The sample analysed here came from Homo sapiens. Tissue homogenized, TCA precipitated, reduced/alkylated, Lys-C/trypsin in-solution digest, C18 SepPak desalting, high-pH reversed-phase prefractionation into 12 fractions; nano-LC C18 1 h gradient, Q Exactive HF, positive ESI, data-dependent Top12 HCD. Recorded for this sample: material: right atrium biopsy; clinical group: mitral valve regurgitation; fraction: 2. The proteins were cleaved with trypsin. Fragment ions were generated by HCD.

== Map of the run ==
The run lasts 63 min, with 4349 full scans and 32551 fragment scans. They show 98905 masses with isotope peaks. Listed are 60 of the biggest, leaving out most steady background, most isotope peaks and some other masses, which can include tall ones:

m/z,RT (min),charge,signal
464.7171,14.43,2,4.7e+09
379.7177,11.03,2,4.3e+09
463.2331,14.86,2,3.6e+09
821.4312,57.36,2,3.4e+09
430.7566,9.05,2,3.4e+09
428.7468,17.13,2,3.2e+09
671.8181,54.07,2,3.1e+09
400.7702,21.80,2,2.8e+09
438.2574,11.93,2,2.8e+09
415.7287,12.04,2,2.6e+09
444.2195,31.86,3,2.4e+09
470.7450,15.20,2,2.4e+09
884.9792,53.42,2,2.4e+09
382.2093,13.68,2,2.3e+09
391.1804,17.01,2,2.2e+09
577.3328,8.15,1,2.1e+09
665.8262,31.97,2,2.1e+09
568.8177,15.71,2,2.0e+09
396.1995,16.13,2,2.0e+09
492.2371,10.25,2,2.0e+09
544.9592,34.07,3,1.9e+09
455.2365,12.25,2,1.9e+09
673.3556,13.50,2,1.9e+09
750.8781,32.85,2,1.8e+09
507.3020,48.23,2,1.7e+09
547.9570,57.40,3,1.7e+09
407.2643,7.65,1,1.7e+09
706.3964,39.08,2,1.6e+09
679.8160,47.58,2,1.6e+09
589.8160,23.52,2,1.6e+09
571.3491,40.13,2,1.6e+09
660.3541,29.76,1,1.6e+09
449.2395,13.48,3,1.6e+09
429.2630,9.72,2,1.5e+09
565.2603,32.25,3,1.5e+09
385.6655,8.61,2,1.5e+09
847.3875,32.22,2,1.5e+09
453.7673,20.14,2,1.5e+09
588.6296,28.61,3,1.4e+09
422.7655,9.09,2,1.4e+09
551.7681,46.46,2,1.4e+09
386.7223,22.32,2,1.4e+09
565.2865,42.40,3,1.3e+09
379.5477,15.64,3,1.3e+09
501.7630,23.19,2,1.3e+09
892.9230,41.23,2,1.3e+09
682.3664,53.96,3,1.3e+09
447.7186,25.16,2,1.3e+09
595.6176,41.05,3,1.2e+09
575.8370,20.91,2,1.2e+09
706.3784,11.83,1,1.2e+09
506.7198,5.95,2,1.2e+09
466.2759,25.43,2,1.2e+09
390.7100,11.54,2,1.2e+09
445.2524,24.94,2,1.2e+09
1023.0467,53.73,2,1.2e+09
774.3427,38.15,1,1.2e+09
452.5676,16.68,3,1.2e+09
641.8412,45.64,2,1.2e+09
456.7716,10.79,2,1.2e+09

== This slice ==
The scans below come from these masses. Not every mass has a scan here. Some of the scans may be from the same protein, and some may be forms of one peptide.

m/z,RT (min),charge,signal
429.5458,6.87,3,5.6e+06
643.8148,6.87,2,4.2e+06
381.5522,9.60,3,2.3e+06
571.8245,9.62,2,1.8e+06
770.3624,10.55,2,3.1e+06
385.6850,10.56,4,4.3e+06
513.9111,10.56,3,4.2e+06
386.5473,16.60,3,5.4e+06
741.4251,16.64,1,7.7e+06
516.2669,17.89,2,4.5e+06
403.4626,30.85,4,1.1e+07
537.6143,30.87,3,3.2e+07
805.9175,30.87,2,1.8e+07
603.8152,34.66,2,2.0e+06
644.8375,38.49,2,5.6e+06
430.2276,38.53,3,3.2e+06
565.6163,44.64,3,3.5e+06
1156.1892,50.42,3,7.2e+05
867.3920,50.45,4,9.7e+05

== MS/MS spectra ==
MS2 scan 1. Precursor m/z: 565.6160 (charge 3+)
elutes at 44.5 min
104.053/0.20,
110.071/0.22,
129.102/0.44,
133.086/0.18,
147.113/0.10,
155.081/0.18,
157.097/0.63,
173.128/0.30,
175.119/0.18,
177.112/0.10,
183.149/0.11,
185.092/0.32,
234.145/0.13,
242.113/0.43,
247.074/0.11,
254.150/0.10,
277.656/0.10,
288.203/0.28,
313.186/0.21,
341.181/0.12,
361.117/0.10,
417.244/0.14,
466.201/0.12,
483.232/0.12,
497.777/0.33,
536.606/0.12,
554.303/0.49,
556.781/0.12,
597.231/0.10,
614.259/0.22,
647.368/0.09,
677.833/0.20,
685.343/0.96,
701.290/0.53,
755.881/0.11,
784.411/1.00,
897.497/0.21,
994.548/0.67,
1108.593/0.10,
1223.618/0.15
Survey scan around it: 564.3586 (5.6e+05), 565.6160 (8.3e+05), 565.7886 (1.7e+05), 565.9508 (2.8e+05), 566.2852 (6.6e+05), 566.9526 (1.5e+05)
Hits: no peptide assigned

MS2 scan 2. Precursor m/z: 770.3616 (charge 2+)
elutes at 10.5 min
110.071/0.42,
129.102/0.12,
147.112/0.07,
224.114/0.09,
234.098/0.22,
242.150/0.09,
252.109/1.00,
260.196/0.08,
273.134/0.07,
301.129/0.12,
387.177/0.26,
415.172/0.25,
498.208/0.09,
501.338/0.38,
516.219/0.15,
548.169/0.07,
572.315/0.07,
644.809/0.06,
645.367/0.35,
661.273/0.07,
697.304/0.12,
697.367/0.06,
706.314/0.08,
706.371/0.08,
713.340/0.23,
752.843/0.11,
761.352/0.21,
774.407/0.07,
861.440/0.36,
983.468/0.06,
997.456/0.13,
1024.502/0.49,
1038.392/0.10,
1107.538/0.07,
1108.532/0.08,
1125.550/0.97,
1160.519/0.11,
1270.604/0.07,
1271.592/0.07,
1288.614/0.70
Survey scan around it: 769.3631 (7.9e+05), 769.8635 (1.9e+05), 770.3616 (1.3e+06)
Hits:
1. GGHYTYSENRVEK - 0.99
Protein: Parkinson disease protein 7 (PARK7, Q99497)
Peak assignments:
m/z 252.109: b3
m/z 1125.550: y9
m/z 1288.614: y10
m/z 1024.502: y8
m/z 110.071: Imm-H
m/z 861.440: y7
m/z 645.367: y5
m/z 387.177: a4
m/z 415.172: b4
m/z 713.340: y11^2
m/z 234.098: b3-18
m/z 761.352: precursor-18^2
m/z 516.219: b5
m/z 301.129: int. HY
m/z 697.304: b12^2
m/z 129.102: y1-18
m/z 224.114: a3
m/z 498.208: b5-18
m/z 1108.532: y9-17
m/z 774.407: y6
m/z 661.273: b6-18
m/z 1270.604: y10-18
m/z 1107.538: y9-18
m/z 147.112: y1
m/z 273.134: int. HY-28
m/z 1271.592: y10-17
m/z 644.809: y10^2

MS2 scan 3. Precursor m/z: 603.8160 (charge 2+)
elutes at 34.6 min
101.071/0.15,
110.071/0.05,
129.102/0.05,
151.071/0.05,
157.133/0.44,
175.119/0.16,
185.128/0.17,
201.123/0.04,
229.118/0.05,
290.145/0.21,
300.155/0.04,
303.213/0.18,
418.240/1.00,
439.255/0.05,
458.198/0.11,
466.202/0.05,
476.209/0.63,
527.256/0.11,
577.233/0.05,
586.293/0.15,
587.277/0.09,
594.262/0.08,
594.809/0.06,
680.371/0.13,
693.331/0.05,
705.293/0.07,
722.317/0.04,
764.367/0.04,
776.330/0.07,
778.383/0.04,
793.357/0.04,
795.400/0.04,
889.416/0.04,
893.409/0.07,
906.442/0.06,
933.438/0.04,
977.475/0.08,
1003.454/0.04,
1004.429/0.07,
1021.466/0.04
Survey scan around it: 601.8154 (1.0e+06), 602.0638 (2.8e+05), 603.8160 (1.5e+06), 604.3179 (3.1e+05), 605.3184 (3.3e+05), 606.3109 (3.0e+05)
Hits:
1. (+27.99)-RLNDFASTVR - 0.30
Protein: Cytochrome c oxidase subunit 5A, mitochondrial (COX5A, P20674), if the peptide is right
Peak assignments:
m/z 175.119: y1
m/z 680.371: y6
m/z 527.256: b4
m/z 594.809: precursor-18^2
m/z 795.400: y7
m/z 933.438: b8

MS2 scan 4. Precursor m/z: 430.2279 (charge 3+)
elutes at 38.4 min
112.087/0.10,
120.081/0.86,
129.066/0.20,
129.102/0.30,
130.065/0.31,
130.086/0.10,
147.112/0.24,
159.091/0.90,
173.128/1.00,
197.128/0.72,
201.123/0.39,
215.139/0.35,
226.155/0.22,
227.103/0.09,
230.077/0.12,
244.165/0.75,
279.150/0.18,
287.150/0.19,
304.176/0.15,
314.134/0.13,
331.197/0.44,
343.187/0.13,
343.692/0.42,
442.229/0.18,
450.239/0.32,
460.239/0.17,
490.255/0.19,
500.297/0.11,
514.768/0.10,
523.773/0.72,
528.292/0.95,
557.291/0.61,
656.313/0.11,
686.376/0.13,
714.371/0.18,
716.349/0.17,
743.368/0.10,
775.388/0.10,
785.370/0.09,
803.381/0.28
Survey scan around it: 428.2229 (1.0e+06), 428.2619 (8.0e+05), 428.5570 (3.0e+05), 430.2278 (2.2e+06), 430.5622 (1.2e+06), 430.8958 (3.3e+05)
Hits:
1. EIFRWPESPK - 0.99
Protein: Immunoglobulin delta heavy chain (P0DOX3) (or a close relative)
Peak assignments:
m/z 528.292: b4-18
m/z 159.091: Imm-W
m/z 120.081: Imm-F
m/z 244.165: y2
m/z 523.773: y8^2
m/z 557.291: y5
m/z 331.197: y3
m/z 215.139: a2
m/z 450.239: y7^2
m/z 129.102: y1-18
m/z 147.112: y1
m/z 226.155: y2-18
m/z 490.255: int. FRW
m/z 714.371: b5-18
m/z 442.229: y4-18
m/z 279.150: y5^2
m/z 460.239: y4
m/z 304.176: int. FR
m/z 343.187: int. RW
m/z 314.134: int. PES
m/z 514.768: y8-18^2
m/z 112.087: Imm-R-17
m/z 130.086: y1-17
m/z 743.368: y6
m/z 227.103: int. PE

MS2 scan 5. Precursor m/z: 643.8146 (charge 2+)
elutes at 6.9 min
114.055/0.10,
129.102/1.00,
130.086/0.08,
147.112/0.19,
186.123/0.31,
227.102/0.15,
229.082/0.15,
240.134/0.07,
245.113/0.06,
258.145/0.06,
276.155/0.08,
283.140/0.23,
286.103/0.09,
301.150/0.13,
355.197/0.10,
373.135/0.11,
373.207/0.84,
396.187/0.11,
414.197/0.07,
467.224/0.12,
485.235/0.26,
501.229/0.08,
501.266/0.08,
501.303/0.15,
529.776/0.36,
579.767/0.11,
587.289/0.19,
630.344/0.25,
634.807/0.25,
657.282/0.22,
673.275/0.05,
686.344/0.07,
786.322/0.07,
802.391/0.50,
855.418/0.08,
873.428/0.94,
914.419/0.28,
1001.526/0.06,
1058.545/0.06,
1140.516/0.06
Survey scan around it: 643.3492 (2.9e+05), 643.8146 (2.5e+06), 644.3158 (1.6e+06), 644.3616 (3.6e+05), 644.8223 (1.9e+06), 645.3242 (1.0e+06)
Hits:
1. (+42.01)-ADGKAGDEKPEK - 0.99
Protein: PEST proteolytic signal-containing nuclear protein (PCNP, Q8WW12)
Peak assignments:
m/z 129.102: y1-18
m/z 873.428: y8
m/z 373.207: y3
m/z 802.391: y7
m/z 529.776: y10^2
m/z 186.123: int. GK
m/z 914.419: b9
m/z 485.235: b5
m/z 634.807: precursor-18^2
m/z 630.344: y5
m/z 657.282: b7
m/z 147.112: y1
m/z 587.289: y11^2
m/z 501.303: y4
m/z 229.082: b2
m/z 227.102: int. PE
m/z 301.150: int. DGK
m/z 467.224: b5-18
m/z 373.135: int. AGDE
m/z 396.187: b4-18
m/z 355.197: y3-18
m/z 114.055: b1
m/z 286.103: b3
m/z 501.266: y9^2
m/z 855.418: y8-18
m/z 276.155: y2
m/z 130.086: y1-17
m/z 414.197: b4
m/z 786.322: b8
m/z 1058.545: y10
m/z 1140.516: b11
m/z 258.145: y2-18
m/z 1001.526: y9

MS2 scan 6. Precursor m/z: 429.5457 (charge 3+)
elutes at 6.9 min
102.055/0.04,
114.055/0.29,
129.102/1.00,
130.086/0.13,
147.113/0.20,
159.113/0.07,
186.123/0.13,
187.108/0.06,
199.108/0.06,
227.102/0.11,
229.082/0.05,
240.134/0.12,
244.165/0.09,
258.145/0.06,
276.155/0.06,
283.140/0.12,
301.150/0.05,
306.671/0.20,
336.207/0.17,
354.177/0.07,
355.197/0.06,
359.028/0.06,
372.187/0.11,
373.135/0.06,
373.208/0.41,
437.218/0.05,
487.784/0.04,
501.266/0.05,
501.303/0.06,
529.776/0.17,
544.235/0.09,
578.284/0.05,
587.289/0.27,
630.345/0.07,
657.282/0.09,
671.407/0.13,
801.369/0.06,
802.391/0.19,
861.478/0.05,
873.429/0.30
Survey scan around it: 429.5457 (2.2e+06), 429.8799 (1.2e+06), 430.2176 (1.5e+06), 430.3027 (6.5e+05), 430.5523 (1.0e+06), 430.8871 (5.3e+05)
The same neutral mass as scan 5, at another charge and at about the same time. The peaks in common include scan 5's y3, y4, y5, y7, y8, y9^2, y10^2 and y11^2.
Hits:
1. (+42.01)-ADGKAGDEKPEK - 0.99
Protein: PEST proteolytic signal-containing nuclear protein (PCNP, Q8WW12)
Peak assignments:
m/z 129.102: y1-18
m/z 373.208: y3
m/z 873.429: y8
m/z 114.055: b1
m/z 587.289: y11^2
m/z 147.113: y1
m/z 306.671: y5-18^2
m/z 802.391: y7
m/z 529.776: y10^2
m/z 130.086: y1-17
m/z 186.123: int. GK
m/z 372.187: int. DGKA
m/z 227.102: int. PE
m/z 657.282: b7
m/z 630.345: y5
m/z 199.108: int. PE-28
m/z 258.145: y2-18
m/z 373.135: int. AGDE
m/z 276.155: y2
m/z 501.303: y4
m/z 187.108: y3^2
m/z 355.197: y3-18
m/z 578.284: y11-18^2
m/z 301.150: int. DGK
m/z 437.218: y8^2
m/z 501.266: y9^2
m/z 229.082: b2
m/z 102.055: Imm-E

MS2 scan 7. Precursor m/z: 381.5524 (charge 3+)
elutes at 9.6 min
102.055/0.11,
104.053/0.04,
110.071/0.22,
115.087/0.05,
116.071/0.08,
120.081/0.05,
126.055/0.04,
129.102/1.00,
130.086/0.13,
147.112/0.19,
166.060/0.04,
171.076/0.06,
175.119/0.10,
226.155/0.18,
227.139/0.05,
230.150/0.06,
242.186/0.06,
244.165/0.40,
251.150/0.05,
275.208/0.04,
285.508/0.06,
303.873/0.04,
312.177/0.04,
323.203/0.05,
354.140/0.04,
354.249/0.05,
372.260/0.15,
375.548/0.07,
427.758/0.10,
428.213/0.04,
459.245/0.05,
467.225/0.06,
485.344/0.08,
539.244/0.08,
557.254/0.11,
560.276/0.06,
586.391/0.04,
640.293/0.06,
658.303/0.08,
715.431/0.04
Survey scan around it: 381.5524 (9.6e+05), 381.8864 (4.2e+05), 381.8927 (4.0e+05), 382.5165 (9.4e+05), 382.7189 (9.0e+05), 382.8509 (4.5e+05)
Hits:
1. (-17.03)-QSTKETLKPK - 0.99
Protein: Ankyrin-3 (ANK3, Q12955)
Peak assignments:
m/z 129.102: y1-18
m/z 244.165: y2
m/z 147.112: y1
m/z 226.155: y2-18
m/z 372.260: y3
m/z 130.086: y1-17
m/z 557.254: b5
m/z 102.055: Imm-E
m/z 539.244: b5-18
m/z 658.303: b6
m/z 485.344: y4
m/z 375.548: precursor-18^3
m/z 171.076: a2
m/z 640.293: b6-18
m/z 354.249: y3-18
m/z 227.139: y2-17
m/z 428.213: b4
m/z 586.391: y5
m/z 715.431: y6

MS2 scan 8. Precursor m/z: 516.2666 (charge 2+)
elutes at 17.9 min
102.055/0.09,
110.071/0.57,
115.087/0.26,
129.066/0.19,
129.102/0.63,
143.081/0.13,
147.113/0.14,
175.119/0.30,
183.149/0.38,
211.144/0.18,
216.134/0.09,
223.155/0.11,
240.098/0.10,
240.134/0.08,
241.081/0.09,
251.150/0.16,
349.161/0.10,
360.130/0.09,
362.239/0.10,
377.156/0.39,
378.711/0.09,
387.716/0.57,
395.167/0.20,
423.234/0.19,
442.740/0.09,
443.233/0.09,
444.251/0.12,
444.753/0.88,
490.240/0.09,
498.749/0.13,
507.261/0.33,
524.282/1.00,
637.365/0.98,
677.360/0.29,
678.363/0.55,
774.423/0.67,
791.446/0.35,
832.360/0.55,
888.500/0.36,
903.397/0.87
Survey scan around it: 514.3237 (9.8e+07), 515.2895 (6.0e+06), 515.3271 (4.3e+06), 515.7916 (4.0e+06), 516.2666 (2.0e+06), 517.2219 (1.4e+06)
Hits:
1. EQHLTFTR - 0.99
Protein: Ankyrin-3 (ANK3, Q12955)
Peak assignments:
m/z 524.282: y4
m/z 637.365: y5
m/z 774.423: y6
m/z 110.071: Imm-H
m/z 387.716: y6^2
m/z 377.156: b3-18
m/z 507.261: precursor-18^2
m/z 175.119: y1
m/z 395.167: b3
m/z 423.234: y3
m/z 251.150: int. HL
m/z 223.155: int. HL-28
m/z 240.098: b2-18
m/z 490.240: b4-18
m/z 443.233: y7-17^2
m/z 102.055: a1
m/z 442.740: y7-18^2
m/z 378.711: y6-18^2
m/z 241.081: b2-17

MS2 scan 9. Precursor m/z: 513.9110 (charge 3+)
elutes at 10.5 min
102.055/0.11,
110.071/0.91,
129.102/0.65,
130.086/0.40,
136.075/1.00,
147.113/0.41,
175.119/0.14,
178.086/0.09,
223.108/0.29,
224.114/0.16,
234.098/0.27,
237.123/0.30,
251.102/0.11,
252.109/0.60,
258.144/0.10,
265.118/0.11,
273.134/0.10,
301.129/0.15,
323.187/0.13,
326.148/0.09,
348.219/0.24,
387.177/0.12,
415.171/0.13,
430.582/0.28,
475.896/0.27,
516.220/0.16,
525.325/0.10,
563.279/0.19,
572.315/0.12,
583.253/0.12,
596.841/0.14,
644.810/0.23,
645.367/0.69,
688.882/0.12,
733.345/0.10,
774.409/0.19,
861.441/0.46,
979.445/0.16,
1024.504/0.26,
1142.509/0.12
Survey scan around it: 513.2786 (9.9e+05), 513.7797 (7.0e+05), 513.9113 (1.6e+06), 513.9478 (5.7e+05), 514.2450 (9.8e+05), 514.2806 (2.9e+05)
The same neutral mass as scan 2, at another charge and at about the same time. Shared peaks include scan 2's b4, b5, y1, y5, y6, y7, y8 and y10^2.
Hits:
1. GGHYTYSENRVEK - 0.99
Protein: Parkinson disease protein 7 (PARK7, Q99497)
Peak assignments:
m/z 136.075: Imm-Y
m/z 110.071: Imm-H
m/z 645.367: y5
m/z 129.102: y1-18
m/z 252.109: b3
m/z 861.441: y7
m/z 147.113: y1
m/z 130.086: y1-17
m/z 237.123: int. YT-28
m/z 223.108: int. YS-28
m/z 475.896: y11^3
m/z 234.098: b3-18
m/z 1024.504: y8
m/z 644.810: y10^2
m/z 563.279: y9^2
m/z 774.409: y6
m/z 224.114: a3
m/z 516.220: b5
m/z 301.129: int. HY
m/z 415.171: b4
m/z 323.187: y5^2
m/z 583.253: b10^2
m/z 387.177: a4
m/z 265.118: int. YT
m/z 251.102: int. YS
m/z 102.055: Imm-E
m/z 258.144: y2-18
m/z 273.134: int. HY-28

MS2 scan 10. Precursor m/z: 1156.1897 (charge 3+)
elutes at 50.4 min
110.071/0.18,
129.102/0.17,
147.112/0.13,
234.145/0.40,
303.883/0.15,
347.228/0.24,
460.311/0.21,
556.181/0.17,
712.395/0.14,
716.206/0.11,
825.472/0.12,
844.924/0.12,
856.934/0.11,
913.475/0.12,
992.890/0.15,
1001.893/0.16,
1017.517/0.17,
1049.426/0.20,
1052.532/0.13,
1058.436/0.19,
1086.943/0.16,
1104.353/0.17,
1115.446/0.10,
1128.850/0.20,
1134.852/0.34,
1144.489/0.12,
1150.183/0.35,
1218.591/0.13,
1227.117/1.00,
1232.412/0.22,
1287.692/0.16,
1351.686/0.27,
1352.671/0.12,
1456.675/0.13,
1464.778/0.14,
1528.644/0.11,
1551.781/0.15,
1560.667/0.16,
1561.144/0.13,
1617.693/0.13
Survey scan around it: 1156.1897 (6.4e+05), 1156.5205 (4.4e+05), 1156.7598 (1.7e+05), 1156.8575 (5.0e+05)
Hits:
1. EC(+57.02)EHC(+57.02)DC(+57.02)LQGFQLTHSLGGGTGSGM(+15.99)GTLLISK - 0.90
Protein: Tubulin beta-6 chain (TUBB6, Q9BUF5)
Peak assignments:
m/z 234.145: y2
m/z 1150.183: precursor-18^3
m/z 1134.852: precursor-64^3
m/z 1351.686: y15
m/z 347.228: y3
m/z 1232.412: b9
m/z 460.311: y4
m/z 1049.426: b17-18^2
m/z 1058.436: b17^2
m/z 110.071: Imm-H
m/z 1104.353: b8
m/z 129.102: y1-18
m/z 556.181: b4
m/z 1287.692: y15-64
m/z 1086.943: b18^2
m/z 1001.893: b16^2
m/z 1560.667: b29^2
m/z 992.890: b16-18^2
m/z 1464.778: y16
m/z 147.112: y1
m/z 844.924: y18^2
m/z 716.206: b5
m/z 1115.446: b19^2

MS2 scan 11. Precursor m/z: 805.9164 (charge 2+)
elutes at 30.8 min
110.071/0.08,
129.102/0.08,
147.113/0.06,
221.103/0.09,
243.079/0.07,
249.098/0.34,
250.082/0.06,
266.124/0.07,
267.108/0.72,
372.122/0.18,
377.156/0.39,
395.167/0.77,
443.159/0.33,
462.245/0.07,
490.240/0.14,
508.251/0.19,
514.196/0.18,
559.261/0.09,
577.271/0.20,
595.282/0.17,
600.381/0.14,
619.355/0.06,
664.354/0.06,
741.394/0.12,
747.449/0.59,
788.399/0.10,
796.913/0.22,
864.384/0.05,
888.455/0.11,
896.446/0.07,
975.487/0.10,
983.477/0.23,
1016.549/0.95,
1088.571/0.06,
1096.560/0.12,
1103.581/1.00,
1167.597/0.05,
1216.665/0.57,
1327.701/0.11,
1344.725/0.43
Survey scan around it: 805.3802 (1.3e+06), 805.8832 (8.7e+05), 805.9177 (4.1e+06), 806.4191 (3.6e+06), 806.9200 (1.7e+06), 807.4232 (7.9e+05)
Hits:
1. EHQISPGDFPSLRK - 0.99
Protein: EH domain-containing protein 1 (EHD1, Q9H4M9)
Peak assignments:
m/z 1103.581: y10
m/z 1016.549: y9
m/z 395.167: b3
m/z 267.108: b2
m/z 747.449: y6
m/z 1216.665: y11
m/z 1344.725: y12
m/z 377.156: b3-18
m/z 249.098: b2-18
m/z 796.913: precursor-18^2
m/z 577.271: b5-18
m/z 508.251: b4
m/z 595.282: b5
m/z 600.381: y5
m/z 490.240: b4-18
m/z 741.394: y13^2
m/z 1327.701: y12-17
m/z 129.102: y1-18
m/z 110.071: Imm-H
m/z 266.124: int. HQ
m/z 664.354: y12-17^2
m/z 147.113: y1
m/z 864.384: b8

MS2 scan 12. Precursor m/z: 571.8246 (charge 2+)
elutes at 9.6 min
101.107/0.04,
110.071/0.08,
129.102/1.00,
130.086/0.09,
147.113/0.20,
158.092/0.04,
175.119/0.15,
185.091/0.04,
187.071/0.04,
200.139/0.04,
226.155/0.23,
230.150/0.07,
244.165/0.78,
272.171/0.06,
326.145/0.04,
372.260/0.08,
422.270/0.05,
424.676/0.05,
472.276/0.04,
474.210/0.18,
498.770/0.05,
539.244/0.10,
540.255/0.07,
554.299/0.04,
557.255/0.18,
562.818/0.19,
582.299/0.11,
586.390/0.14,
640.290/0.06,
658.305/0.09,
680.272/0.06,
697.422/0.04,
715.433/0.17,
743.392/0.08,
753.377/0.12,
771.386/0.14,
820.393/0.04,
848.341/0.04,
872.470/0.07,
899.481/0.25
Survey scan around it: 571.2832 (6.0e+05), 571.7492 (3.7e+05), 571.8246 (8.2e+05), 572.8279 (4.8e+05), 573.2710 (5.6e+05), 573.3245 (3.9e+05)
Same neutral mass as scan 7, in a different charge state and at about the same time. Recurring here: scan 7's b5, b6, y1, y2, y3, y5 and y6.
Hits:
1. (-17.03)-QSTKETLKPK - 0.99
Protein: Ankyrin-3 (ANK3, Q12955)
Peak assignments:
m/z 129.102: y1-18
m/z 244.165: y2
m/z 899.481: b8
m/z 226.155: y2-18
m/z 147.113: y1
m/z 562.818: precursor-18^2
m/z 557.255: b5
m/z 715.433: y6
m/z 771.386: b7
m/z 586.390: y5
m/z 753.377: b7-18
m/z 539.244: b5-18
m/z 658.305: b6
m/z 130.086: y1-17
m/z 372.260: y3
m/z 743.392: a7
m/z 230.150: int. TK
m/z 640.290: b6-18
m/z 498.770: b9^2
m/z 422.270: y7^2
m/z 697.422: y6-18
m/z 101.107: Imm-K
m/z 472.276: int. KETL

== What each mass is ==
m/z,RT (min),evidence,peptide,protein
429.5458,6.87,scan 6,(+42.01)-ADGKAGDEKPEK,PCNP
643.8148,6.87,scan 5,(+42.01)-ADGKAGDEKPEK,PCNP
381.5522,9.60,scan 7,(-17.03)-QSTKETLKPK,ANK3
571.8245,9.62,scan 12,(-17.03)-QSTKETLKPK,ANK3
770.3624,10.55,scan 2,GGHYTYSENRVEK,PARK7
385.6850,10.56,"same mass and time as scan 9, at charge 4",GGHYTYSENRVEK,PARK7
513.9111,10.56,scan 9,GGHYTYSENRVEK,PARK7
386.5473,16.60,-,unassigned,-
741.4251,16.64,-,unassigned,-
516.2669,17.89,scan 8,EQHLTFTR,ANK3
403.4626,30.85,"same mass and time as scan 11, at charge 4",EHQISPGDFPSLRK,EHD1
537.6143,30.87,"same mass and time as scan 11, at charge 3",EHQISPGDFPSLRK,EHD1
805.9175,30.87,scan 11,EHQISPGDFPSLRK,EHD1
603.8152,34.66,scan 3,(+27.99)-RLNDFASTVR (only a guess),"COX5A, if the peptide is right"
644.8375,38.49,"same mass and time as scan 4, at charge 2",EIFRWPESPK,Immunoglobulin delta heavy chain (P0DOX3) (or a close relative)
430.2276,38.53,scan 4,EIFRWPESPK,Immunoglobulin delta heavy chain (P0DOX3) (or a close relative)
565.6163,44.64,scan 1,unassigned,-
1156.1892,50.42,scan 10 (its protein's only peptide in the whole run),EC(+57.02)EHC(+57.02)DC(+57.02)LQGFQLTHSLGGGTGSGM(+15.99)GTLLISK,TUBB6 (rests on one peptide)
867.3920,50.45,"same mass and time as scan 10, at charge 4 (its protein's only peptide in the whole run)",EC(+57.02)EHC(+57.02)DC(+57.02)LQGFQLTHSLGGGTGSGM(+15.99)GTLLISK,TUBB6 (rests on one peptide)

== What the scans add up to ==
- Scans 7, 8 and 12: 2 peptides of Ankyrin-3 (ANK3, Q12955). These scans cover residues 946-953 and 4277-4286 of its 4377 residues.